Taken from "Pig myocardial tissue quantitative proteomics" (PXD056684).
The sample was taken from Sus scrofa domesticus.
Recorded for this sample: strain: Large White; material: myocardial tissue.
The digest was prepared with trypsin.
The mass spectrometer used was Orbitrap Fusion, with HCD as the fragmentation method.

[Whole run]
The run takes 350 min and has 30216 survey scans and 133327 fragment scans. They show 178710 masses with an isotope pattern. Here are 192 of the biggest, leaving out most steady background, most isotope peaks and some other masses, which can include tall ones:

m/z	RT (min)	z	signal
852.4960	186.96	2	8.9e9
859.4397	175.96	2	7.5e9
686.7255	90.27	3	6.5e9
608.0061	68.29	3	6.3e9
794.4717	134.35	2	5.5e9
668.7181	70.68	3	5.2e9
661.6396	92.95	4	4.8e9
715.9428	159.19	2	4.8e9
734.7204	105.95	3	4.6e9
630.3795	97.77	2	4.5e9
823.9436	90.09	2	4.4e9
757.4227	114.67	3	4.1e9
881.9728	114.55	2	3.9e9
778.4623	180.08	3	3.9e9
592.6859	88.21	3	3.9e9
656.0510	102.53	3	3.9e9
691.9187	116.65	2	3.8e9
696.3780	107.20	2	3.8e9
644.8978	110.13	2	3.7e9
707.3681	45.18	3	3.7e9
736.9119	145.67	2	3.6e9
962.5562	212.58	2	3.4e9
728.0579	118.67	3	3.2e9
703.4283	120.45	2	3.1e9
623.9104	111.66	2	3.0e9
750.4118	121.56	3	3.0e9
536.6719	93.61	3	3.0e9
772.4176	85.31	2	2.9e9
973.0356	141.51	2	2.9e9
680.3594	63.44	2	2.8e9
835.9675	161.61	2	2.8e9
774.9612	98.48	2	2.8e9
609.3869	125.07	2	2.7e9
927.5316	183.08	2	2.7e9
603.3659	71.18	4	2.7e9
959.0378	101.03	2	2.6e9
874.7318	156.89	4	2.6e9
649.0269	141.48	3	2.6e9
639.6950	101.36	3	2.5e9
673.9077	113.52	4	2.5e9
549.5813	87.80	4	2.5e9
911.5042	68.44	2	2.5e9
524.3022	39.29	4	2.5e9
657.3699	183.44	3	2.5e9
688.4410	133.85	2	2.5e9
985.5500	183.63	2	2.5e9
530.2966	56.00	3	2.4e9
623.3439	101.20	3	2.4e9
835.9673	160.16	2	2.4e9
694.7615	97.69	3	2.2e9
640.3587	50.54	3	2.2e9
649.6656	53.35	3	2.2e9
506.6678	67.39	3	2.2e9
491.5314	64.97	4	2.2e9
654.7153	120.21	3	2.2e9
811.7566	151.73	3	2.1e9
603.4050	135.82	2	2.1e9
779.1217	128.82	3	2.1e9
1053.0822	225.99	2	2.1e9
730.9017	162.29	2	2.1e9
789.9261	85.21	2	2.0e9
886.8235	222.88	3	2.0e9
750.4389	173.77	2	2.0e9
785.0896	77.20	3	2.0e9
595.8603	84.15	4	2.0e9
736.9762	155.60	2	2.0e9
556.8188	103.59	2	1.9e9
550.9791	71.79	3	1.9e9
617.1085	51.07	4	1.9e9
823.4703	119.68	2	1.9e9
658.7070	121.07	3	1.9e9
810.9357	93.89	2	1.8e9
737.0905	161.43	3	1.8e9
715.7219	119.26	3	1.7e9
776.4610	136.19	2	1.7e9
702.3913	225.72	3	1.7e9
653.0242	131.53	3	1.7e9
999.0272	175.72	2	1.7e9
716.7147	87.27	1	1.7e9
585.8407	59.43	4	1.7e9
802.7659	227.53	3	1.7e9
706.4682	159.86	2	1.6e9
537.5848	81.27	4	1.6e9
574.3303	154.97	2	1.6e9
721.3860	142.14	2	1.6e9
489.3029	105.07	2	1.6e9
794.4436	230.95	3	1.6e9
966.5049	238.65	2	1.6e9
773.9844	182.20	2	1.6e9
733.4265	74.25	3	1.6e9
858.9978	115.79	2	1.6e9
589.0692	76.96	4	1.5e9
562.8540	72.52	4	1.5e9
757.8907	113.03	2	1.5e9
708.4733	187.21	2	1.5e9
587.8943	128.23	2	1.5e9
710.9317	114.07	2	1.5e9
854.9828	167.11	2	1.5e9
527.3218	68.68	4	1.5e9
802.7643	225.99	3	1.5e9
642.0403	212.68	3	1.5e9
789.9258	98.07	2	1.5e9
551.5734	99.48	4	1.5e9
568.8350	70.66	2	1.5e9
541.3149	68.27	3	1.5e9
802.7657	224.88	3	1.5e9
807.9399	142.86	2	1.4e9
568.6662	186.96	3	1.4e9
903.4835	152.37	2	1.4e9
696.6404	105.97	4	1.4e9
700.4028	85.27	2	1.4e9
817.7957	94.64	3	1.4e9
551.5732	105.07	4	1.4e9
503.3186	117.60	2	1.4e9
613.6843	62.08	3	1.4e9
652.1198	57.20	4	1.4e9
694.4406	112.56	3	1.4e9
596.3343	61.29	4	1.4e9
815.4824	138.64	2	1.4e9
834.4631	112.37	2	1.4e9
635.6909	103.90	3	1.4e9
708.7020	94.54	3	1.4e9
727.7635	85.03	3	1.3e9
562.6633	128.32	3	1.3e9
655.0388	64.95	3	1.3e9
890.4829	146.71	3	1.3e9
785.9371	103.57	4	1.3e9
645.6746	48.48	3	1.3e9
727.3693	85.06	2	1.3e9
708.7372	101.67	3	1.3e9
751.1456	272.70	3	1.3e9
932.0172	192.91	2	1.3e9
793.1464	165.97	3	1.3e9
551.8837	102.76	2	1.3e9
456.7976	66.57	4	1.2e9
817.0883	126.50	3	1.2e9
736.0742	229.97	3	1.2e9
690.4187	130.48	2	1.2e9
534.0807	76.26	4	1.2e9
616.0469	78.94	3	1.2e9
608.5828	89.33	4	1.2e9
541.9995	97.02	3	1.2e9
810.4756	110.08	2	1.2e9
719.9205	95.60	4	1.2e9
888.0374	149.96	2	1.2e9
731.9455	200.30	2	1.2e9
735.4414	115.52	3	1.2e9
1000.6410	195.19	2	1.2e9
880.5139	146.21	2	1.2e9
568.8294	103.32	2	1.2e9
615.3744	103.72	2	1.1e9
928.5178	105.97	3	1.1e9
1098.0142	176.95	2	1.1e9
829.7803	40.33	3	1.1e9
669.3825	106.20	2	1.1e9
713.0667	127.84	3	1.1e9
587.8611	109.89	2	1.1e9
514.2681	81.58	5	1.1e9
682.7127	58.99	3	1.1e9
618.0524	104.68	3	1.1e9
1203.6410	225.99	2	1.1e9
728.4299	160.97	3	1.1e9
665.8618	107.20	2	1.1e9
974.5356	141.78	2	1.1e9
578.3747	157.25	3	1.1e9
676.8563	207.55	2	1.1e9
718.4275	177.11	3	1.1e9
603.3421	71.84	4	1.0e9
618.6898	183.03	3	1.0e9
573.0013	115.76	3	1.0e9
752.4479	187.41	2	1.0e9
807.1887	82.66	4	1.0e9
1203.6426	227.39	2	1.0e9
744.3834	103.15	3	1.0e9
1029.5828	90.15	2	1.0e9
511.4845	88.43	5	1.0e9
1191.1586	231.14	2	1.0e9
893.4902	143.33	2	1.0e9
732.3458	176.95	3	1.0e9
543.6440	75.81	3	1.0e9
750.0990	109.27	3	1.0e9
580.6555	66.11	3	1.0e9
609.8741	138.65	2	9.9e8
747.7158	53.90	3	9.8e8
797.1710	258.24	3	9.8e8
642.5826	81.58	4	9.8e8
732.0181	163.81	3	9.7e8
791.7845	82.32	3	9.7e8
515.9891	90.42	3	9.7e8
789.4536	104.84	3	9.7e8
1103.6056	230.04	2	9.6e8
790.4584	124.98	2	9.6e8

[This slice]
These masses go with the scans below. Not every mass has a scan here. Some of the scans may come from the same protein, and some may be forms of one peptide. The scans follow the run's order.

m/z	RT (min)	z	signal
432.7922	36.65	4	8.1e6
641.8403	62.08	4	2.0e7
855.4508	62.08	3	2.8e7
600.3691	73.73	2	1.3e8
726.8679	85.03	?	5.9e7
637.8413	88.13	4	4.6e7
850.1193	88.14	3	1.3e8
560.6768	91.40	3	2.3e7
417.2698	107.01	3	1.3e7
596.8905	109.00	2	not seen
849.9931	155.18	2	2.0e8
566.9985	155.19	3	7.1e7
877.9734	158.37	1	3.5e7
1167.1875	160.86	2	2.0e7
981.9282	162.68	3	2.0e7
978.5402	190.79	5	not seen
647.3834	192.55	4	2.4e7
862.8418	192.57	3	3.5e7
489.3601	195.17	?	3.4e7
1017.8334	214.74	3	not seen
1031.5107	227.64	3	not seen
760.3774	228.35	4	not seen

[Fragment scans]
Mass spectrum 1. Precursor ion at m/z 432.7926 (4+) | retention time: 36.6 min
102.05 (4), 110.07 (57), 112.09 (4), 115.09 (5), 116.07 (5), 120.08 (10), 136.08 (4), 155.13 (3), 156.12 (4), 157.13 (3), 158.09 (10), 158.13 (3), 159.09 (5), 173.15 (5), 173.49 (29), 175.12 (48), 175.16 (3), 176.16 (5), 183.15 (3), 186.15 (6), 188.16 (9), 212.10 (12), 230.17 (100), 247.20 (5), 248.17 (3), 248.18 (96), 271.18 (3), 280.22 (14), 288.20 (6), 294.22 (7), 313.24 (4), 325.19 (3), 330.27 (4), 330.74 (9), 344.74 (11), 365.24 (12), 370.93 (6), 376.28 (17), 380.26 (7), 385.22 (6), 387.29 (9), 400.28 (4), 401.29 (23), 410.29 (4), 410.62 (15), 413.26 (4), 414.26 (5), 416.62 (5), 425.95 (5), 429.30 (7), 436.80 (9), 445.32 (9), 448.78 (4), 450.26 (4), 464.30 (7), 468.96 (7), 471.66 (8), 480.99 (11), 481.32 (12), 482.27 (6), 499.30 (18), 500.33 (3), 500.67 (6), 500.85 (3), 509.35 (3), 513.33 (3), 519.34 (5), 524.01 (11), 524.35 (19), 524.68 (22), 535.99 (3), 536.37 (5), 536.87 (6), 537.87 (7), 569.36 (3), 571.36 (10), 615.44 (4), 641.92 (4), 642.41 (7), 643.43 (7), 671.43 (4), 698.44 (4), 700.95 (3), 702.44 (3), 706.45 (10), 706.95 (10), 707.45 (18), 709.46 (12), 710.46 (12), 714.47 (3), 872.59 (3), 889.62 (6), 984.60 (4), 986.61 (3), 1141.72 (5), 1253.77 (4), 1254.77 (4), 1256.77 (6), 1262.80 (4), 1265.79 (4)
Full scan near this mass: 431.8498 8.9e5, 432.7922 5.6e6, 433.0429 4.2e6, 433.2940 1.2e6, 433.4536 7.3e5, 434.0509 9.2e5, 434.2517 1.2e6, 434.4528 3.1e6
Peak identities:
mz,ion
175.12,y1 +R
288.20,y2 +I
499.30,y4 +PN
464.30,y6²⁺ +AK[TMT6plex]
1141.72,y8 +TL
571.36,y8²⁺
294.22,b1²⁺ +[TMT6plex]-K[TMT6plex]
344.74,b2²⁺ +T
401.29,b3²⁺ +L
872.59,b4 +A
436.80,b4²⁺
615.44,b5²⁺ +K[TMT6plex]
410.62,b5³⁺
480.99,b7³⁺ +PN
158.09,y1-NH3
271.18,y2-NH3
385.22,y3-NH3
482.27,y4-NH3
325.19,internal PNI
643.43,internal TLAK[TMT6plex]
112.09,imm R-NH3
230.17,tag ion
481.32,b7³⁺ 13C
Top candidate: [TMT6plex]-K[TMT6plex]TLAK[TMT6plex]PNIR (high, 99%)

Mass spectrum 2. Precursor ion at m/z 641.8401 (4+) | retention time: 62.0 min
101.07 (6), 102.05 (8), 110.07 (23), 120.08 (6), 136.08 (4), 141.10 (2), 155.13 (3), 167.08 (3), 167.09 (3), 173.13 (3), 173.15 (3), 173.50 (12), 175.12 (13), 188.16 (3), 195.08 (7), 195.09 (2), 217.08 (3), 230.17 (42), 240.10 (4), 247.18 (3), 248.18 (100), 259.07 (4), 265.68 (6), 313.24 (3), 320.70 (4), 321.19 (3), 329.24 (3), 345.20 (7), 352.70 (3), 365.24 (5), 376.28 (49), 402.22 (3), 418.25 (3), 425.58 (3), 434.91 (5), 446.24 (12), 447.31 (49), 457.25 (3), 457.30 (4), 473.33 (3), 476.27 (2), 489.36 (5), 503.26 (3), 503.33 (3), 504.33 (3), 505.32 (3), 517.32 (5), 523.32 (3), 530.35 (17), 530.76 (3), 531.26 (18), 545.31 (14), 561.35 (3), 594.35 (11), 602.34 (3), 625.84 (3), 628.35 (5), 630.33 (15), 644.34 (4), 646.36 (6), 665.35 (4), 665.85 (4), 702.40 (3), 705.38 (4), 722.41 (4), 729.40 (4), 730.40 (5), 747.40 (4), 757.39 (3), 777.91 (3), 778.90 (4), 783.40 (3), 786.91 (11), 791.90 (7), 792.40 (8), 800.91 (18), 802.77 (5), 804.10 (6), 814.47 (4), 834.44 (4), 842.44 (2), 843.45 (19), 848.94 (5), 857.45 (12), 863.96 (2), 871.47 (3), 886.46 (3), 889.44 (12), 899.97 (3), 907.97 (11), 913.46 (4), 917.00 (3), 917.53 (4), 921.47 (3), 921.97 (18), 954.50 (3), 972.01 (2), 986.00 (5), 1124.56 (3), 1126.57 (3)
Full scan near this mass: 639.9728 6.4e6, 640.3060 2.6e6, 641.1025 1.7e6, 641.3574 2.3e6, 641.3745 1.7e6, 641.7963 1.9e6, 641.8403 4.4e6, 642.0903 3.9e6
Peak identities:
mz,ion
376.28,y1 +K[TMT6plex]
447.31,y2 +A
594.35,y3 +M[Oxidation]
722.41,y4 +Q
345.20,b1 +[TMT6plex]-D
446.24,b2 +T
545.31,b3 +V
646.36,b4 +T
889.44,b6 +QD
665.35,b10²⁺
757.39,b12²⁺ +PS
800.91,b13²⁺ +S
857.45,b14²⁺ +L
921.97,b15²⁺ +E
986.00,b16²⁺ +Q
530.35,y3-CH4SO
705.38,y4-NH3
628.35,b4-H2O
791.90,b13-H2O²⁺
848.94,b14-NH3²⁺
913.46,b15-NH3²⁺
418.25,a2
517.32,a3
625.84,precursor-CH4SO⁴⁺
101.07,imm Q
102.05,imm E
230.17,tag ion
665.85,b10²⁺ 13C
792.40,b13-H2O²⁺ 13C
Top candidate: [TMT6plex]-DTVTQDNGIRPSSLEQM[Oxidation]AK[TMT6plex] (high, 99%)

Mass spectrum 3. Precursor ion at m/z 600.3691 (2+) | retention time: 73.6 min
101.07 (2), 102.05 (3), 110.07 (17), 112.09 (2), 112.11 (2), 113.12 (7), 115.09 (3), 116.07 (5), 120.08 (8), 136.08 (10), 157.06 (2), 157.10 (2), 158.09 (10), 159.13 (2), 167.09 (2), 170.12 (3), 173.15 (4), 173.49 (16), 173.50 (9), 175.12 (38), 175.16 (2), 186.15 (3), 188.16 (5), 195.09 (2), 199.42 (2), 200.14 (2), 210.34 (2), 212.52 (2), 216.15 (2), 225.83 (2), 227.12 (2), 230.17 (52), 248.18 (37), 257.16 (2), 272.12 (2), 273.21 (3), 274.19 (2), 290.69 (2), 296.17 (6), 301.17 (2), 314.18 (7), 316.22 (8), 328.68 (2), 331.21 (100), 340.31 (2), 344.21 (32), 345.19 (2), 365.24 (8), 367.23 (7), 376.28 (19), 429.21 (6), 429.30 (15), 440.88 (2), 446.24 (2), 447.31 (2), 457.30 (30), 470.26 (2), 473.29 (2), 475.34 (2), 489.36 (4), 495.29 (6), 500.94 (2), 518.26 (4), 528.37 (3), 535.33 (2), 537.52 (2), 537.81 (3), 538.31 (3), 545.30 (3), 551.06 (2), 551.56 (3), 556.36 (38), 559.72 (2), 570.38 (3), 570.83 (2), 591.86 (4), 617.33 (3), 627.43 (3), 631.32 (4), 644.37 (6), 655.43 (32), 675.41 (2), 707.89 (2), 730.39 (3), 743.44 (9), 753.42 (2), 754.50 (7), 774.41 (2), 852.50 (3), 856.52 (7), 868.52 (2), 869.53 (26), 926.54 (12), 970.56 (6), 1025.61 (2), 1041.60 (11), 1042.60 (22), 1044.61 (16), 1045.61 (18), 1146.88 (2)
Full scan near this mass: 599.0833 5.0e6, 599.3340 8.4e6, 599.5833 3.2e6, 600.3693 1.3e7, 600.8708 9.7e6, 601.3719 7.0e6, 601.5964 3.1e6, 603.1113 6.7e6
Peak identities:
mz,ion
175.12,y1 +R
274.19,y2 +V
331.21,y3 +G
446.24,y4 +D
545.30,y5 +V
644.37,y6 +V
743.44,y7 +V
856.52,y8 +I
344.21,b1 +[TMT6plex]-N
457.30,b2 +I
556.36,b3 +V
655.43,b4 +V
754.50,b5 +V
869.53,b6 +D
926.54,b7 +G
158.09,y1-NH3
257.16,y2-NH3
314.18,y3-NH3
429.21,y4-NH3
852.50,b6-NH3
316.22,a1
429.30,a2
528.37,a3
627.43,a4
591.86,precursor-NH3²⁺
157.10,internal GV
272.12,internal VDG
112.09,imm R-NH3
230.17,tag ion
Top candidate: [TMT6plex]-NIVVVDGVR (high, 99%)

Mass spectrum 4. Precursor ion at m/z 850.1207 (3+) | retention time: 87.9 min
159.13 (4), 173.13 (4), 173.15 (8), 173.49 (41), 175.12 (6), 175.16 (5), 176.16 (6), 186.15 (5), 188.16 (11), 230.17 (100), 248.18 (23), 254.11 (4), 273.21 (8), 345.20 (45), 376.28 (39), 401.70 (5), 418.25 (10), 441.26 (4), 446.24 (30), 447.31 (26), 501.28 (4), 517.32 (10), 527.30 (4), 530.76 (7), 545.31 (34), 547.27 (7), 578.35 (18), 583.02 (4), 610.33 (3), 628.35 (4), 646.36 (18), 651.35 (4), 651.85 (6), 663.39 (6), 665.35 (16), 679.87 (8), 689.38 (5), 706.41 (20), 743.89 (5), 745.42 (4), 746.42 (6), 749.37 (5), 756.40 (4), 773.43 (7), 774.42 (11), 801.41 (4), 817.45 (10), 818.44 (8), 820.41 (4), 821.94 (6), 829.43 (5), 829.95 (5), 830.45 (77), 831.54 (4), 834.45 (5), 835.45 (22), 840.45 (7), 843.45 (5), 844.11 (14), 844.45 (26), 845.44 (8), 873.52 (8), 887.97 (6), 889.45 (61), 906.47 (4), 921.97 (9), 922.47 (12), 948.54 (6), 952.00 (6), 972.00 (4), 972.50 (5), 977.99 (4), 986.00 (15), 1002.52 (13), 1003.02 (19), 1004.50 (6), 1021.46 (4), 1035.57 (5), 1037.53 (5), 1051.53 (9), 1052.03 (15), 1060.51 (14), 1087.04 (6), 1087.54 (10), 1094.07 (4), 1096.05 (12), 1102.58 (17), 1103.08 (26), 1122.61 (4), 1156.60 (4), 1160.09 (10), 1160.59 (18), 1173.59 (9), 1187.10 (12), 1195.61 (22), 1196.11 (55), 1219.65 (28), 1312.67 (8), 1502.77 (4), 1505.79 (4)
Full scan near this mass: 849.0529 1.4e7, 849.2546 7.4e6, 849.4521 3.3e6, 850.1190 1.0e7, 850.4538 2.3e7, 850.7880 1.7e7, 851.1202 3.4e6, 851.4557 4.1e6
Against scan 2, this peptide measures about 15.99 Da lighter. Shared peaks include scan 2's b3, b4, b6, b10²⁺, b15²⁺, b16²⁺, y1 and y2. Shifted by that mass: scan 2's y3 to 578.35, y4 to 706.41.
Peak identities:
mz,ion
376.28,y1 +K[TMT6plex]
447.31,y2 +A
578.35,y3 +M
706.41,y4 +Q
835.45,y5 +E
948.54,y6 +L
1035.57,y7 +S
1122.61,y8 +S
1219.65,y9 +P
610.33,y9²⁺
773.43,y12²⁺ +GIR
830.45,y13²⁺ +N
887.97,y14²⁺ +D
952.00,y15²⁺ +Q
1002.52,y16²⁺ +T
1102.58,y18²⁺ +TV
345.20,b1 +[TMT6plex]-D
446.24,b2 +T
545.31,b3 +V
646.36,b4 +T
774.42,b5 +Q
889.45,b6 +D
1060.51,b8 +NG
1173.59,b9 +I
665.35,b10²⁺ +R
921.97,b15²⁺
986.00,b16²⁺ +Q
1051.53,b17²⁺ +M
1087.04,b18²⁺ +A
689.38,y4-NH3
817.45,y5-H2O
679.87,y10-NH3²⁺
821.94,y13-NH3²⁺
1094.07,y18-NH3²⁺
527.30,b3-H2O
628.35,b4-H2O
756.40,b5-H2O
1312.67,b10-NH3
418.25,a2
517.32,a3
746.42,a5
844.11,precursor-H2O³⁺
844.45,precursor-NH3³⁺
441.26,internal NGIR
230.17,tag ion
922.47,b15²⁺ 13C
1003.02,y16²⁺ 13C
1052.03,b17²⁺ 13C
1087.54,b18²⁺ 13C
1103.08,y18²⁺ 13C
Top candidate: [TMT6plex]-DTVTQDNGIRPSSLEQMAK[TMT6plex] (high, 99%)

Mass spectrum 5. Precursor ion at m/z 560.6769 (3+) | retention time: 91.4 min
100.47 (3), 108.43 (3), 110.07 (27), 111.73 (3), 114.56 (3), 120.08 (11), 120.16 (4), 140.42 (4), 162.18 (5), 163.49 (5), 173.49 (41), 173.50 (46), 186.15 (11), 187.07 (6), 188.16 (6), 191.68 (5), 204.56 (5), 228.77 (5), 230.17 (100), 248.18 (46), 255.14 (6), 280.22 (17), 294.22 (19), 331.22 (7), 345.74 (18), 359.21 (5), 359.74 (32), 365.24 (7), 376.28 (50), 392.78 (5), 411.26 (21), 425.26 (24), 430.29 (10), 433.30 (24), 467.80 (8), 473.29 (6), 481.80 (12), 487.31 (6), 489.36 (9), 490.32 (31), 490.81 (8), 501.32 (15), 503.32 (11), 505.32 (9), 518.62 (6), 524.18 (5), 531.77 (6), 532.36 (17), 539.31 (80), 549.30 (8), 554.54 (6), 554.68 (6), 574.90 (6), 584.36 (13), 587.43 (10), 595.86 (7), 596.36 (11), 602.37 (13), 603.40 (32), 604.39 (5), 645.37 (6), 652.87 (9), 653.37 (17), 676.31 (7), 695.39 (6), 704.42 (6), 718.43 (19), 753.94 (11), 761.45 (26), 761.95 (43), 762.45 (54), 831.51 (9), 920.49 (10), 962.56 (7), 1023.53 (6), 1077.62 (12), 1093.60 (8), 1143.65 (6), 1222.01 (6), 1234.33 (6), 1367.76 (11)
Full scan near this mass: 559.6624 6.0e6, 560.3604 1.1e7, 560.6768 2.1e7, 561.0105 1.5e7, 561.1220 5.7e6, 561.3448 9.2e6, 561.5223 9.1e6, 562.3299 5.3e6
Peak identities:
mz,ion
376.28,y1 +K[TMT6plex]
490.32,y2 +N
603.40,y3 +L
718.43,y4 +D
831.51,y5 +L
962.56,y6 +M
1093.60,y7 +M
587.43,b1 +[TMT6plex]-K[TMT6plex]
294.22,b1²⁺
359.74,b2²⁺ +M
425.26,b3²⁺ +M
481.80,b4²⁺ +L
1077.62,b5 +D
539.31,b5²⁺
595.86,b6²⁺ +L
652.87,b7²⁺ +N
473.29,y2-NH3
554.68,precursor-H2O³⁺
230.17,tag ion
Top candidate: [TMT6plex]-K[TMT6plex]MMLDLNK[TMT6plex] (high, 99%)

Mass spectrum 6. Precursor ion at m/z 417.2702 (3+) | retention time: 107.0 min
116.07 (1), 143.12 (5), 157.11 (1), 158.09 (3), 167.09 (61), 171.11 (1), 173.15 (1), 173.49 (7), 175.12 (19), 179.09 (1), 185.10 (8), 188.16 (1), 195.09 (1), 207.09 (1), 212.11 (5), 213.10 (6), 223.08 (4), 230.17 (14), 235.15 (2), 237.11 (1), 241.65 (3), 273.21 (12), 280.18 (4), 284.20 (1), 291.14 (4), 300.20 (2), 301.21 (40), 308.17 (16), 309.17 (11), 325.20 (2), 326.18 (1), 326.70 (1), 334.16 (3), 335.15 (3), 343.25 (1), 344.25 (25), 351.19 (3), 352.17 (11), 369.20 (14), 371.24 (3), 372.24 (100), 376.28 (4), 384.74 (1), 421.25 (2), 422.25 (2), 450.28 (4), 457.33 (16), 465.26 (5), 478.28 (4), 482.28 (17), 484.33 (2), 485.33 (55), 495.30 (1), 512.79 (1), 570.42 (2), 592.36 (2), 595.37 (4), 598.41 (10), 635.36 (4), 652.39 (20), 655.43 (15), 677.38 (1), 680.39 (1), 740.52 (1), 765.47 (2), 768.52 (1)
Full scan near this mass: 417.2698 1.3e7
Peak identities:
mz,ion
175.12,y1 +R
369.20,y2 +H[Carbamidomethyl]
185.10,y2²⁺
482.28,y3 +L
241.65,y3²⁺
595.37,y4 +L
652.39,y5 +G
326.70,y5²⁺
765.47,y6 +L
301.21,b1 +[TMT6plex]-A
372.24,b2 +A
485.33,b3 +L
598.41,b4 +L
655.43,b5 +G
768.52,b6 +L
157.11,y1-H2O
158.09,y1-NH3
351.19,y2-H2O
352.17,y2-NH3
465.26,y3-NH3
635.36,y5-NH3
273.21,a1
344.25,a2
457.33,a3
570.42,a4
740.52,a6
143.12,internal LG-CO
171.11,internal LG
280.18,internal LH[Carbamidomethyl]-CO
284.20,internal LLG
308.17,internal LH[Carbamidomethyl]
421.25,internal LLH[Carbamidomethyl]
478.28,internal GLLH[Carbamidomethyl]
230.17,tag ion
Top candidate: [TMT6plex]-AALLGLLH[Carbamidomethyl]R (fairly high, 90%)

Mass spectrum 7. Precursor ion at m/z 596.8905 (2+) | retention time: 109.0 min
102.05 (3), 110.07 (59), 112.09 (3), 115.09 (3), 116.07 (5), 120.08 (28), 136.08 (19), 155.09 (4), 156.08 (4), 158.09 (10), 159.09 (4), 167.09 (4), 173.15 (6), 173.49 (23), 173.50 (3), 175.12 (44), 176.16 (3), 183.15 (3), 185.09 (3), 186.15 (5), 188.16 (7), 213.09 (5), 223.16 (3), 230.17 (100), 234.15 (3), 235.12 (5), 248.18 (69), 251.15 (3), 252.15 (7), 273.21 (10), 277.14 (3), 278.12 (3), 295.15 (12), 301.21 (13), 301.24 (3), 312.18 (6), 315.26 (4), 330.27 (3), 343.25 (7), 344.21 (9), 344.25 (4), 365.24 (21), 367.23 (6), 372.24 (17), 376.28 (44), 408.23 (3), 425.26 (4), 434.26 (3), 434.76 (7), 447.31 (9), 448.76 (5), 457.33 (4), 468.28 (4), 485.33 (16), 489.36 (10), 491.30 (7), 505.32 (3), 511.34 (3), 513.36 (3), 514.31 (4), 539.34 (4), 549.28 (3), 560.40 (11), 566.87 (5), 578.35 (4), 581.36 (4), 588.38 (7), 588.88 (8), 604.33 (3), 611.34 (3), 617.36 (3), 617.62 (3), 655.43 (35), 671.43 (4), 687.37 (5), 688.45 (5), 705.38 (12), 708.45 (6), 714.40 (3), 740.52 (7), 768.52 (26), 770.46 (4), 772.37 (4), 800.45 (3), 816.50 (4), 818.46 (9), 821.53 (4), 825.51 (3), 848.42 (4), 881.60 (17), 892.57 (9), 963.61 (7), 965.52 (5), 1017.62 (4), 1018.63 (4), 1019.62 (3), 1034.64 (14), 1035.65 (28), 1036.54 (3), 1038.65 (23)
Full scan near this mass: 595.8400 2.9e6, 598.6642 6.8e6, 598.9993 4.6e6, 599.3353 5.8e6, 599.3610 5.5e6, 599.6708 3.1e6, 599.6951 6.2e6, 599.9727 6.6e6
Compared with scan 6, this peptide measures about 57.02 Da lighter. Shared peaks include that scan's b1, b2, b3, b5, b6 and y1. Shifted by that mass: that scan's y2 to 312.18, y3 to 425.26, y6 to 708.45.
Peak identities:
mz,ion
175.12,y1 +R
312.18,y2 +H
425.26,y3 +L
708.45,y6 +LGL
821.53,y7 +L
892.57,y8 +A
301.21,b1 +[TMT6plex]-A
372.24,b2 +A
485.33,b3 +L
655.43,b5 +LG
768.52,b6 +L
881.60,b7 +L
158.09,y1-NH3
295.15,y2-NH3
408.23,y3-NH3
273.21,a1
344.25,a2
457.33,a3
740.52,a6
588.38,precursor-NH3²⁺
110.07,imm H
112.09,imm R-NH3
230.17,tag ion
588.88,precursor-NH3²⁺ 13C
Top candidate: [TMT6plex]-AALLGLLHR (high, 99%)

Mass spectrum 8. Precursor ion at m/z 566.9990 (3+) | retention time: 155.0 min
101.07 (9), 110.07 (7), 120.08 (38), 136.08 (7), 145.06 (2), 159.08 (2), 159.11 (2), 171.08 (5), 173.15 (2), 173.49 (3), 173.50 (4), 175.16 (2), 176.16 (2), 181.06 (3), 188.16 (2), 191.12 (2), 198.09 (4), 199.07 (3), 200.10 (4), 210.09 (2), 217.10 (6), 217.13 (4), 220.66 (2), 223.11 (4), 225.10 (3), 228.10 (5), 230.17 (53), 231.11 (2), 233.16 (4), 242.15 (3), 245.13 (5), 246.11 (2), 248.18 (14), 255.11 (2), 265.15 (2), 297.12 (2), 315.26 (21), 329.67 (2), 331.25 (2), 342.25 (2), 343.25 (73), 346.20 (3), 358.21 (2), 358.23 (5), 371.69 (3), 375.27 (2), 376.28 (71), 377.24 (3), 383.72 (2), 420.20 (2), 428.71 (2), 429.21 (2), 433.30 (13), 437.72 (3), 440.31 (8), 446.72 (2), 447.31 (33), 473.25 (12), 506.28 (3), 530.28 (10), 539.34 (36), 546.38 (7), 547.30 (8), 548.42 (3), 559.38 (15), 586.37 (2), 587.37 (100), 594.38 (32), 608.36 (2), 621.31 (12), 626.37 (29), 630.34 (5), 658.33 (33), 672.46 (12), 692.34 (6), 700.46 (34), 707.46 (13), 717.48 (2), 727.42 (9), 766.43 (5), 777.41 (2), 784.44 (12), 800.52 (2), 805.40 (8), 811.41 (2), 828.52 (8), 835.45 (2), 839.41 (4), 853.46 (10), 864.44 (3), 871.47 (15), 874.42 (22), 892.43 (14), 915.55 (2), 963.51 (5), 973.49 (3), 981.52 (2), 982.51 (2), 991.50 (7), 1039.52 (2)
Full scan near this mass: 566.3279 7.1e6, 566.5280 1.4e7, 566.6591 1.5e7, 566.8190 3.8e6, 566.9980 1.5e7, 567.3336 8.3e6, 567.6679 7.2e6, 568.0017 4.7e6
Peak identities:
mz,ion
376.28,y1 +K[TMT6plex]
539.34,y2 +Y
626.37,y3 +S
727.42,y4 +T
784.44,y5 +G
871.47,y6 +S
630.34,y9²⁺ +FLQ
343.25,b1 +[TMT6plex]-I
440.31,b2 +P
587.37,b3 +F
700.46,b4 +L
828.52,b5 +Q
915.55,b6 +S
608.36,y3-H2O
766.43,y5-H2O
383.72,y5-H2O²⁺
853.46,y6-H2O
981.52,y7-H2O
982.51,y7-NH3
315.26,a1
559.38,a3
672.46,a4
800.52,a5
145.06,internal SG
159.08,internal GT
217.13,internal PF-CO
228.10,internal SGT-H2O
242.15,internal LQ
245.13,internal PF
246.11,internal SGT
358.21,internal PFL
101.07,imm Q
120.08,imm F
136.08,imm Y
230.17,tag ion
Top candidate: [TMT6plex]-IPFLQSGTSYK[TMT6plex] (high, 99%)
Probable co-eluting peptide: [TMT6plex]-QDGQFSVLFAK[TMT6plex], charge 3, m/z 566.66; its peaks: y2 447.31, b2 473.25, b3 530.28, y3 594.38, b4 658.33, y4 707.46, b5 805.40, b6 892.43, b7 991.50

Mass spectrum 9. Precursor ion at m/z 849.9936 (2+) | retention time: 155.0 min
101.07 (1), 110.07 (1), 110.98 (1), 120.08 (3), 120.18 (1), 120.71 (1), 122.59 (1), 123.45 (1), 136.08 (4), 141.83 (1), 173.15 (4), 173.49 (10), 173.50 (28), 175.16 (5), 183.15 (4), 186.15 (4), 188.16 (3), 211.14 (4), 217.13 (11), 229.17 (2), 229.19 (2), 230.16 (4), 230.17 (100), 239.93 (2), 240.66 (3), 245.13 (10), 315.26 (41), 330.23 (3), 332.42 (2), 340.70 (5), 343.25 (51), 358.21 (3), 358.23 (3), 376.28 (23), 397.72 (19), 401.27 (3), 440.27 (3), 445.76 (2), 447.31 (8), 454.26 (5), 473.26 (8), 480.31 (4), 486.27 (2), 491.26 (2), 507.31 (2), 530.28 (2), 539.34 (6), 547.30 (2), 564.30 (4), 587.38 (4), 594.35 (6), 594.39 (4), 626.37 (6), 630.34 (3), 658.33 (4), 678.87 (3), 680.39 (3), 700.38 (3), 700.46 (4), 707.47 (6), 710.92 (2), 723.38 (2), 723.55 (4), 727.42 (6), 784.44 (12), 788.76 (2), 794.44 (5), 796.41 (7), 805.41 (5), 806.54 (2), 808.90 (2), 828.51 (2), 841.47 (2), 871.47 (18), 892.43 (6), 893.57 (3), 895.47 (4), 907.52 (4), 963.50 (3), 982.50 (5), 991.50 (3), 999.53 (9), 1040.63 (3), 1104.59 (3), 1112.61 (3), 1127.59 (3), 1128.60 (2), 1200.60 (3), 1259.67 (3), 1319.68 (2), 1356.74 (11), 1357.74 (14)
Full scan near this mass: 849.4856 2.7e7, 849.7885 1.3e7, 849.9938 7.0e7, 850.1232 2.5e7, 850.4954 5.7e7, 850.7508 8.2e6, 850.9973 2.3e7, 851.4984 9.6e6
The same neutral mass as scan 8, at another charge and at about the same time. Recurring here: scan 8's b4, b5, y1, y2, y3, y4, y5 and y6.
Peak identities:
mz,ion
376.28,y1 +K[TMT6plex]
539.34,y2 +Y
626.37,y3 +S
727.42,y4 +T
784.44,y5 +G
871.47,y6 +S
999.53,y7 +Q
1112.61,y8 +L
1259.67,y9 +F
1356.74,y10 +P
678.87,y10²⁺
343.25,b1 +[TMT6plex]-I
587.38,b3 +PF
700.46,b4 +L
828.51,b5 +Q
982.50,y7-NH3
491.26,y7-H2O²⁺
315.26,a1
358.21,internal PFL
486.27,internal PFLQ
101.07,imm Q
120.08,imm F
136.08,imm Y
230.17,tag ion
1357.74,y10 13C
Top candidate: [TMT6plex]-IPFLQSGTSYK[TMT6plex] (high, 99%)
Probable co-eluting peptide: [TMT6plex]-IHAENLYGISDPLVSDSMK[TMT6plex], charge 3, m/z 849.79; its peaks: b2 480.31, y2 507.31, y3 594.35, b4 680.39, b5 794.44, y5 796.41, y6 895.47, b6 907.52

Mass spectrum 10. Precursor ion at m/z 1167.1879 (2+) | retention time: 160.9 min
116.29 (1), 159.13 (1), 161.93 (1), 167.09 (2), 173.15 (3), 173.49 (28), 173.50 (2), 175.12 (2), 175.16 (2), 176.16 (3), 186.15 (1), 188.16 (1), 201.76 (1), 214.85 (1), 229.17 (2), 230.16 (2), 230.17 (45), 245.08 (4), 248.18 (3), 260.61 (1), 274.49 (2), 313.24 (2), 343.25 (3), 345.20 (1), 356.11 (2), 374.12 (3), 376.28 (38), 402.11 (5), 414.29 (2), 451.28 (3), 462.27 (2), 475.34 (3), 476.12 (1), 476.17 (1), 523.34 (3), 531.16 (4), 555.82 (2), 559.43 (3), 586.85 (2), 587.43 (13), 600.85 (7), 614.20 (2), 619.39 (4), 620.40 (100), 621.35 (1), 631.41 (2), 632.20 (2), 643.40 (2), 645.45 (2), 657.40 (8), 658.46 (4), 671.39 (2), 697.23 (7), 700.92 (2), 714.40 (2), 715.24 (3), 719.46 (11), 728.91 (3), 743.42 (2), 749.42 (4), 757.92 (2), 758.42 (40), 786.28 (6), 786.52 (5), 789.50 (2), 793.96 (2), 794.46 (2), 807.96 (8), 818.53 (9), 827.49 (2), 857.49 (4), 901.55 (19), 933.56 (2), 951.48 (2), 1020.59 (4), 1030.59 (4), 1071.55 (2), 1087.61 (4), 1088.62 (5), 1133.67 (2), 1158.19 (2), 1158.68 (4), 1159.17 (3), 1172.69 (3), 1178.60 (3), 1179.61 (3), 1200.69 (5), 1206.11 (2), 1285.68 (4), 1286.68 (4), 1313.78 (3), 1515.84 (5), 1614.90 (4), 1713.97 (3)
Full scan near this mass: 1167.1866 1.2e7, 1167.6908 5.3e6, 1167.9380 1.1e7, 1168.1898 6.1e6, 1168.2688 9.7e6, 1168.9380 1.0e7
Peak identities:
mz,ion
376.28,y1 +K[TMT6plex]
523.34,y2 +F
620.40,y3 +P
719.46,y4 +V
818.53,y5 +V
933.56,y6 +D
1020.59,y7 +S
1133.67,y8 +L
587.43,b1 +[TMT6plex]-K[TMT6plex]
658.46,b2 +A
786.52,b3 +Q
901.55,b4 +D
1030.59,b5 +E
1087.61,b6 +G
1200.69,b7 +L
600.85,b7²⁺
1313.78,b8 +L
657.40,b8²⁺
700.92,b9²⁺ +S
1515.84,b10 +D
758.42,b10²⁺
1614.90,b11 +V
807.96,b11²⁺
1713.97,b12 +V
857.49,b12²⁺
749.42,b10-H2O²⁺
559.43,a1
1158.19,precursor-H2O²⁺
1158.68,precursor-NH3²⁺
245.08,internal DE
230.17,tag ion
1088.62,b6 13C
Top candidate: [TMT6plex]-K[TMT6plex]AQDEGLLSDVVPFK[TMT6plex] (high, 99%)

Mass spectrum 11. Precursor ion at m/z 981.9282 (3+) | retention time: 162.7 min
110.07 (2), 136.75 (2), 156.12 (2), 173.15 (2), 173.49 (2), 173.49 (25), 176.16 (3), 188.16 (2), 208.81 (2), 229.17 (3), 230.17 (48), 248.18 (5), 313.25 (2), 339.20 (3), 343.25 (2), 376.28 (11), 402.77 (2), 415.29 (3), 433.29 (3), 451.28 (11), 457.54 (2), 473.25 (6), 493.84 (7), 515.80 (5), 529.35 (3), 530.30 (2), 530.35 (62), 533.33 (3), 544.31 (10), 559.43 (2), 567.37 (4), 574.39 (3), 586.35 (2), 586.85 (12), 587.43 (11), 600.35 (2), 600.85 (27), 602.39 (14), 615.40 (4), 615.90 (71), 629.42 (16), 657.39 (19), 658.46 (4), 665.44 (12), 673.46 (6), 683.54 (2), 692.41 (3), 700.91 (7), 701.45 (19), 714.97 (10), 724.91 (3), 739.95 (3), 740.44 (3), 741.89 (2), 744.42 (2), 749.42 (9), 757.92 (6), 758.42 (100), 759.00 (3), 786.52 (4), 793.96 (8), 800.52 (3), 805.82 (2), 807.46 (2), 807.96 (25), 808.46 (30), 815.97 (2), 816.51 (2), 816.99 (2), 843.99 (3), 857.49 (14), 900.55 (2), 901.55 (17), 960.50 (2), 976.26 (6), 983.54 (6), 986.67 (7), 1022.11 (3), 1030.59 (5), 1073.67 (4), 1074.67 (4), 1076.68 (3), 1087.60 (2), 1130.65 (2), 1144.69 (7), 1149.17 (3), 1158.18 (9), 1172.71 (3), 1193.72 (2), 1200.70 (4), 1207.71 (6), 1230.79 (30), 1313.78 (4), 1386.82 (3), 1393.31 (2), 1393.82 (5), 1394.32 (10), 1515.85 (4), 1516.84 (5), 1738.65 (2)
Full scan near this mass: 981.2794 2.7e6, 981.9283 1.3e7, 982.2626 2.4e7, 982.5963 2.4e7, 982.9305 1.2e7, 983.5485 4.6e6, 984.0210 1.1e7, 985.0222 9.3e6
Relative to scan 10, the neutral mass is about 610.40 Da heavier. Shared peaks include scan 10's b8, b8²⁺, b9²⁺, b10, b10²⁺, b11²⁺, b12²⁺ and y1. Shifted by that mass: scan 10's y3 to 1230.79 (y7 here).
Peak identities:
mz,ion
376.28,y1 +K[TMT6plex]
433.29,y2 +G
530.35,y3 +P
629.42,y4 +V
986.67,y5 +K[TMT6plex]
493.84,y5²⁺
567.37,y6²⁺ +F
1230.79,y7 +P
615.90,y7²⁺
665.44,y8²⁺ +V
714.97,y9²⁺ +V
1022.11,y15²⁺
587.43,b1 +[TMT6plex]-K[TMT6plex]
658.46,b2 +A
786.52,b3 +Q
901.55,b4 +D
451.28,b4²⁺
1030.59,b5 +E
515.80,b5²⁺
1087.60,b6 +G
544.31,b6²⁺
1200.70,b7 +L
600.85,b7²⁺
1313.78,b8 +L
657.39,b8²⁺
700.91,b9²⁺ +S
1515.85,b10 +D
758.42,b10²⁺
807.96,b11²⁺ +V
857.49,b12²⁺ +V
1158.18,b15²⁺ +PFK[TMT6plex]
1207.71,b16²⁺ +V
415.29,y2-H2O
749.42,b10-H2O²⁺
1149.17,b15-H2O²⁺
559.43,a1
976.26,precursor-NH3³⁺
602.39,internal PFK[TMT6plex]
701.45,internal VPFK[TMT6plex]
230.17,tag ion
808.46,b11²⁺ 13C
1516.84,b10 13C
Top candidate: [TMT6plex]-K[TMT6plex]AQDEGLLSDVVPFK[TMT6plex]VPGK[TMT6plex] (high, 99%)

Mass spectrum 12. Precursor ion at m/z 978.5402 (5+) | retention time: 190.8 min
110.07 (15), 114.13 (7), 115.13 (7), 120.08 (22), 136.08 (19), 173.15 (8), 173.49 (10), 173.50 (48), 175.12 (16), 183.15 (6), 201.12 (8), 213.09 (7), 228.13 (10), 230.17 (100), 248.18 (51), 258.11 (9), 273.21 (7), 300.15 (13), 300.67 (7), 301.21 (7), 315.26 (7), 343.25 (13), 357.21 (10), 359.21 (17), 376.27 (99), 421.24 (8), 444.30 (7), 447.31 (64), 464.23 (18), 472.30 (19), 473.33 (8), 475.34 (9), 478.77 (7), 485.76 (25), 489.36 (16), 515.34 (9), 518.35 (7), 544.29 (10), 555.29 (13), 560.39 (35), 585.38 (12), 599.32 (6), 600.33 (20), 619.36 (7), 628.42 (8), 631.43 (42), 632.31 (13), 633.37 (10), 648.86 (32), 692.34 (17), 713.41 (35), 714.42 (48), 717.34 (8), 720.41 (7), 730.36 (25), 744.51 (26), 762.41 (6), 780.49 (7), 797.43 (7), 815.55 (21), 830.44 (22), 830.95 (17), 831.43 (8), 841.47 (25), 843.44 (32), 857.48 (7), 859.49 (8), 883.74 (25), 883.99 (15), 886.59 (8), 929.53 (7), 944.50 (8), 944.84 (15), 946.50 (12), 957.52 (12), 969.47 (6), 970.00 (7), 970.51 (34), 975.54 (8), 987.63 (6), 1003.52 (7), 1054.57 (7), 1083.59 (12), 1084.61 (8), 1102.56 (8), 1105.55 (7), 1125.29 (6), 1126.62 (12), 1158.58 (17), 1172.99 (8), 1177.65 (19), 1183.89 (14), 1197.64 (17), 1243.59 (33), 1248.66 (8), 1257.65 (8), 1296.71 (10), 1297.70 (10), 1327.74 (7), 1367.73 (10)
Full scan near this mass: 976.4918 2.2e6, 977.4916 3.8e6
Peak identities:
mz,ion
376.27,y1 +K[TMT6plex]
447.31,y2 +A
1177.65,y26³⁺
301.21,b1 +[TMT6plex]-A
544.29,b3 +QD
730.36,b5 +EG
843.44,b6 +L
1158.58,b9 +LSD
1257.65,b10 +V
273.21,a1
300.15,internal EGL
120.08,imm F
230.17,tag ion
Top candidate: [TMT6plex]-AQDEGLLSDVVPFK[TMT6plex]VPGK[TMT6plex]DTVTQDNGIRPSSLEQMAK[TMT6plex] at M+2 (low, 55%); [TMT6plex]-AQDEGLLSDVVPFK[TMT6plex]VPGK[TMT6plex]DTVTQDN[Deamidated]GIRPSSLEQMAK[TMT6plex] at M+1 (very low, 30%); another sequence or form (very low, 15%)
The 1 Da shift has two readings: isotope or deamidation.

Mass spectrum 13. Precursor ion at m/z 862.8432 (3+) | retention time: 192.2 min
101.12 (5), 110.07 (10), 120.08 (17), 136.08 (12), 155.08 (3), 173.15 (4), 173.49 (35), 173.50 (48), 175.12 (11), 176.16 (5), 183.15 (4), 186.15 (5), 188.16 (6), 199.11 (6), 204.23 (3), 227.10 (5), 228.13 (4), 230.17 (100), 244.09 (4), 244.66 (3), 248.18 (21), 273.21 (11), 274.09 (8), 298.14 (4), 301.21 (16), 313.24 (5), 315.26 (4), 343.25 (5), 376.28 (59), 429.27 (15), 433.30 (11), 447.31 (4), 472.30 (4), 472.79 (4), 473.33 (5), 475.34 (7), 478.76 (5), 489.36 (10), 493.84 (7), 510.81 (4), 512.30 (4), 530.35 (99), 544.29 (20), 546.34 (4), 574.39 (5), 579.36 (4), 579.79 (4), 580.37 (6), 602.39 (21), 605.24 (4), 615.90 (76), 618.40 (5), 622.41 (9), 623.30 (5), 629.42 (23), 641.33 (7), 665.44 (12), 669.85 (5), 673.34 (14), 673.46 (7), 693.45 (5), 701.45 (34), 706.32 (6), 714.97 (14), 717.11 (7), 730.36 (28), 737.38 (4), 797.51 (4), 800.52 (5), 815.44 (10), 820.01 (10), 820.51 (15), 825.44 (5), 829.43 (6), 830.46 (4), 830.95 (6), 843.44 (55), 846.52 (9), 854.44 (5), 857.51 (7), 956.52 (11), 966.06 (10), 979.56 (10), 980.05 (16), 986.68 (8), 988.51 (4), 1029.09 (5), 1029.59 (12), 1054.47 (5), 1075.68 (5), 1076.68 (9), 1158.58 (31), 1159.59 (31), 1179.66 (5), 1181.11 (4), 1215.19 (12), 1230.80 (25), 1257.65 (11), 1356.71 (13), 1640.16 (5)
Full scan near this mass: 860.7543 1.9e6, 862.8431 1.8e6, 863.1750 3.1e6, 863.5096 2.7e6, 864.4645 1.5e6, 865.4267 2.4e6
Against scan 11, the neutral mass is about 357.25 Da lighter. Shared peaks include that scan's y3, y4, y5, y5²⁺, y7, y7²⁺, y8²⁺ and y9²⁺. Shifted by that mass: scan 11's b2 to 301.21 (b1 here), b3 to 429.27 (b2 here), b4 to 544.29 (b3 here), b5 to 673.34 (b4 here), b6 to 730.36 (b5 here).
Peak identities:
mz,ion
376.28,y1 +K[TMT6plex]
433.30,y2 +G
530.35,y3 +P
629.42,y4 +V
986.68,y5 +K[TMT6plex]
493.84,y5²⁺
1230.80,y7 +PF
615.90,y7²⁺
665.44,y8²⁺ +V
714.97,y9²⁺ +V
301.21,b1 +[TMT6plex]-A
429.27,b2 +Q
544.29,b3 +D
673.34,b4 +E
730.36,b5 +G
843.44,b6 +L
956.52,b7 +L
1158.58,b9 +SD
1257.65,b10 +V
1356.71,b11 +V
979.56,b14²⁺ +PFK[TMT6plex]
1029.09,b15²⁺ +V
273.21,a1
815.44,a6
155.08,internal PG
244.09,internal QD
602.39,internal PFK[TMT6plex]
701.45,internal VPFK[TMT6plex]
120.08,imm F
230.17,tag ion
980.05,b14²⁺ 13C
1159.59,b9 13C
Top candidate: [TMT6plex]-AQDEGLLSDVVPFK[TMT6plex]VPGK[TMT6plex] (high, 99%)

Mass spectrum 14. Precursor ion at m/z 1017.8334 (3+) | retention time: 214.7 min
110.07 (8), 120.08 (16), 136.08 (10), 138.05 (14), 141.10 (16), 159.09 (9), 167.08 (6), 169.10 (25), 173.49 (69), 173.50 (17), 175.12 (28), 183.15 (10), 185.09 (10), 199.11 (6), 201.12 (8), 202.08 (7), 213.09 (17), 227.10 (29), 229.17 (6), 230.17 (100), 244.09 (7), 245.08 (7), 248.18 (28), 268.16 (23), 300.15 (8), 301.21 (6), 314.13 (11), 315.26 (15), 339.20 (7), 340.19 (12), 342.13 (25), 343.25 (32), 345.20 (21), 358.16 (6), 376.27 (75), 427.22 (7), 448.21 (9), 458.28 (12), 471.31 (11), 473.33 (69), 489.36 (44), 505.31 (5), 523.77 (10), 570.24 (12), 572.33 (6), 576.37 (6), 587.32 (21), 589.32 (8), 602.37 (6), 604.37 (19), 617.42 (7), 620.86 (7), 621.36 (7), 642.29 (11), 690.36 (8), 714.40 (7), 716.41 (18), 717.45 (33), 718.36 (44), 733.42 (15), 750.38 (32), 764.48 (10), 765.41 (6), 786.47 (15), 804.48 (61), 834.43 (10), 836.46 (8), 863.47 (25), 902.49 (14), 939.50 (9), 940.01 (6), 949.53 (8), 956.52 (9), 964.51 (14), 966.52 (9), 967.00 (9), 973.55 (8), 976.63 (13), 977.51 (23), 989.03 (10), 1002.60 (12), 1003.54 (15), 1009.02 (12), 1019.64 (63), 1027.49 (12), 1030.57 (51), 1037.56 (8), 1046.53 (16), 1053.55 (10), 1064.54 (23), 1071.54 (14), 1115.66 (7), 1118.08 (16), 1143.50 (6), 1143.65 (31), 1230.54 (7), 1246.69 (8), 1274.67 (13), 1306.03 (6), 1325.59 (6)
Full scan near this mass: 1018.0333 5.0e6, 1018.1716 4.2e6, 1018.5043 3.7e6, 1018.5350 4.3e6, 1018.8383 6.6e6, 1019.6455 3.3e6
Peak identities:
mz,ion
175.12,y1 +R
448.21,y4 +SAD
642.29,y6 +GH
343.25,b1 +[TMT6plex]-L
717.45,b4 +NFL
804.48,b5 +S
1030.57,b7 +PE
1143.65,b8 +L
1143.50,y11-CH4SO
1230.54,y12-CH4SO
786.47,b5-H2O
315.26,a1
576.37,a3
1115.66,a8
110.07,imm H
120.08,imm F
230.17,tag ion
Top candidate: [TMT6plex]-LNFLSPELPAVAEFSTSETM[Oxidation]GHSADR (fairly high, 90%)
Probable co-eluting peptide: [TMT6plex]-LDEYLNSPLPDEIDENSM[Oxidation]EDIK[TMT6plex], charge 3, m/z 1018.50; its peaks: y1 376.27, b2 458.28, y2 489.36, b3 587.32, y4 733.42, b4 750.38, b5 863.47, b6 977.51, b7 1064.54, b9 1274.67

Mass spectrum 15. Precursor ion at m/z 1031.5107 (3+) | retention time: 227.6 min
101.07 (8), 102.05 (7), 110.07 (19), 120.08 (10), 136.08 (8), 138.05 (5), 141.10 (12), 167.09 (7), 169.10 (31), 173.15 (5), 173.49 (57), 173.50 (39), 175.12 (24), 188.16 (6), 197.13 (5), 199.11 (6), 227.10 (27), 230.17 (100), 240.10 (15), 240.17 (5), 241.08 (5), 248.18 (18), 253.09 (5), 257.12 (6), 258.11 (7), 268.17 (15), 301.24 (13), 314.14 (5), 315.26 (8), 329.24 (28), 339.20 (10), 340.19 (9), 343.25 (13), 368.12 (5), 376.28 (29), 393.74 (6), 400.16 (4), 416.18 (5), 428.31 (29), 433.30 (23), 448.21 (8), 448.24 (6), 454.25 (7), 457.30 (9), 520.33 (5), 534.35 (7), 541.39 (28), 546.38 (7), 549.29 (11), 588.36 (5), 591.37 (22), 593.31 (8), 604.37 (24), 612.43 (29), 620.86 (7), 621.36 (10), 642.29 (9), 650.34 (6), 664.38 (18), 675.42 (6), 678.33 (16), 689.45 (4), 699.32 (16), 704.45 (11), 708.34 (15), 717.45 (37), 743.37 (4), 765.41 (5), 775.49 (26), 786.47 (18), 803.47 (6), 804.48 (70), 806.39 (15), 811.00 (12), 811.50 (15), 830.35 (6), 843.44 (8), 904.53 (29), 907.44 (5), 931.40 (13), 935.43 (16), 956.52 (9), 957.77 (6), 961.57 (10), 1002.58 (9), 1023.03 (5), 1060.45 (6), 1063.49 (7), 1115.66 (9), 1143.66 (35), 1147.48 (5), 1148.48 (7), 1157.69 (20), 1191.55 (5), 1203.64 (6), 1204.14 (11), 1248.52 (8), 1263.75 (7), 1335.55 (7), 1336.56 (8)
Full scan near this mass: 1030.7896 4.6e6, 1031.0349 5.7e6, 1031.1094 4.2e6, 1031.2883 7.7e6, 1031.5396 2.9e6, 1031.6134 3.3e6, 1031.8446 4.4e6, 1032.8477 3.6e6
Compared with scan 14, the neutral mass is about 41.03 Da heavier. The peaks in common include scan 14's b1, b4, b5, b8, y1 and y4.
Peak identities:
mz,ion
175.12,y1 +R
448.21,y4 +SAD
642.29,y5 +H[Carbamidomethyl]
699.32,y6 +G
931.40,y8 +TM
1060.45,y9 +E
1147.48,y10 +S
1248.52,y11 +T
1335.55,y12 +S
343.25,b1 +[TMT6plex]-L
457.30,b2 +N
604.37,b3 +F
717.45,b4 +L
804.48,b5 +S
1143.66,b8 +PEL
786.47,b5-H2O
315.26,a1
689.45,a4
1115.66,a8
268.17,internal PAV
314.14,internal SPE
339.20,internal PAVA
340.19,internal PEL
102.05,imm E
110.07,imm H
120.08,imm F
230.17,tag ion
1148.48,y10 13C
1336.56,y12 13C
Top candidate: [TMT6plex]-LNFLSPELPAVAEFSTSETMGH[Carbamidomethyl]SADR (fairly high, 90%)

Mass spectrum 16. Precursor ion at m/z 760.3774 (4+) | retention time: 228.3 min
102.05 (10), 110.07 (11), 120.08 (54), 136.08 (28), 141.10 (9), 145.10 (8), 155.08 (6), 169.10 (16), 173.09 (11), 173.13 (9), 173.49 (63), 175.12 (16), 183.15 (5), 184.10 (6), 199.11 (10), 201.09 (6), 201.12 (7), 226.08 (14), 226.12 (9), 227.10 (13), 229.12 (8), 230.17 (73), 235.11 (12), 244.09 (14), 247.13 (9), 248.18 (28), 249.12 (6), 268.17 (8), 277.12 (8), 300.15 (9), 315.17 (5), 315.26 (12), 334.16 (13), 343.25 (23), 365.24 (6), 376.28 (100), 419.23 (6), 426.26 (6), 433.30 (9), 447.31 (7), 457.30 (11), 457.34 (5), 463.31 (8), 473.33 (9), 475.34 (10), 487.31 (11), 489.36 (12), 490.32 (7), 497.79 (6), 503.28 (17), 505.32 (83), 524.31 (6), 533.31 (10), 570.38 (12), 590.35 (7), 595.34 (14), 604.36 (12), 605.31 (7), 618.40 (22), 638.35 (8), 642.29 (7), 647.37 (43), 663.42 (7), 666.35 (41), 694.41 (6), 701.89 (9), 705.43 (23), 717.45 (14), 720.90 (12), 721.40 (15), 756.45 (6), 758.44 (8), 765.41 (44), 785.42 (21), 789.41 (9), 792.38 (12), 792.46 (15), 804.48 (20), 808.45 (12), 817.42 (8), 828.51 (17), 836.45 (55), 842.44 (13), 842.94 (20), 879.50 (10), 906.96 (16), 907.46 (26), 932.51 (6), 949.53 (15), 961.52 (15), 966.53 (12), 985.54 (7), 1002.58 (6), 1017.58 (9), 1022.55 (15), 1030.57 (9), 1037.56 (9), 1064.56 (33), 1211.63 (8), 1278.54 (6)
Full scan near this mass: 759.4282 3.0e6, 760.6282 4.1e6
Peak identities:
mz,ion
175.12,y1 +R
642.29,y6
1278.54,y12
343.25,b1 +[TMT6plex]-L
457.30,b2 +N
604.36,b3 +F
717.45,b4 +L
804.48,b5 +S
1030.57,b7 +PE
315.26,a1
1002.58,a7
102.05,imm E
110.07,imm H
120.08,imm F
230.17,tag ion
Top candidate: [TMT6plex]-LNFLSPELPAVAEFSTSETMGHSADR at M+3 (very low, 35%); another sequence or form (medium, 65%)

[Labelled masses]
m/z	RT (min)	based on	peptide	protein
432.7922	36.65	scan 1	[TMT6plex]-K[TMT6plex]TLAK[TMT6plex]PNIR	HADHB
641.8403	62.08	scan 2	[TMT6plex]-DTVTQDNGIRPSSLEQM[Oxidation]AK[TMT6plex]	HADHB
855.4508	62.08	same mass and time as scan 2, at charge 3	[TMT6plex]-DTVTQDNGIRPSSLEQM[Oxidation]AK[TMT6plex]	HADHB
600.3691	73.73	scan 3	[TMT6plex]-NIVVVDGVR	HADHB
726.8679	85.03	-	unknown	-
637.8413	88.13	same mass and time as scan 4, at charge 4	[TMT6plex]-DTVTQDNGIRPSSLEQMAK[TMT6plex]	HADHB
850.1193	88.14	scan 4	[TMT6plex]-DTVTQDNGIRPSSLEQMAK[TMT6plex]	HADHB
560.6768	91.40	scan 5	[TMT6plex]-K[TMT6plex]MMLDLNK[TMT6plex]	HADHB
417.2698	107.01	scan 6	[TMT6plex]-AALLGLLH[Carbamidomethyl]R	HADHB
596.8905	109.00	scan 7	[TMT6plex]-AALLGLLHR	HADHB
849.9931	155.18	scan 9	[TMT6plex]-IPFLQSGTSYK[TMT6plex]	HADHB
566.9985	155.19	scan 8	[TMT6plex]-IPFLQSGTSYK[TMT6plex]	HADHB
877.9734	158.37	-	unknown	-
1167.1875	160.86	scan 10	[TMT6plex]-K[TMT6plex]AQDEGLLSDVVPFK[TMT6plex]	HADHB
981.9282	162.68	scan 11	[TMT6plex]-K[TMT6plex]AQDEGLLSDVVPFK[TMT6plex]VPGK[TMT6plex]	HADHB
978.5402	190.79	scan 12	[TMT6plex]-AQDEGLLSDVVPFK[TMT6plex]VPGK[TMT6plex]DTVTQDNGIRPSSLEQMAK[TMT6plex] at M+2 (uncertain)	HADHB
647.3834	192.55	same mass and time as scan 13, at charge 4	[TMT6plex]-AQDEGLLSDVVPFK[TMT6plex]VPGK[TMT6plex]	HADHB
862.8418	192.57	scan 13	[TMT6plex]-AQDEGLLSDVVPFK[TMT6plex]VPGK[TMT6plex]	HADHB
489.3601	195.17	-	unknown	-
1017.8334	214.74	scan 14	[TMT6plex]-LNFLSPELPAVAEFSTSETM[Oxidation]GHSADR	HADHB
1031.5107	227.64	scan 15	[TMT6plex]-LNFLSPELPAVAEFSTSETMGH[Carbamidomethyl]SADR	HADHB
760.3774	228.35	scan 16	[TMT6plex]-LNFLSPELPAVAEFSTSETMGHSADR at M+3 (only a guess)	HADHB, if the peptide is right

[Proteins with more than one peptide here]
- Scans 1, 2, 3, 4, 5, 6, 7, 8, 9, 10, 11, 12, 13, 14 and 15: 11 peptides of Trifunctional enzyme subunit beta, mitochondrial (HADHB, A0A8D1Q0S6). These scans cover residues 28-56, 66-74, 165-172, 188-213 and 238-275 of its 458 residues. Scan 16 may belong here too.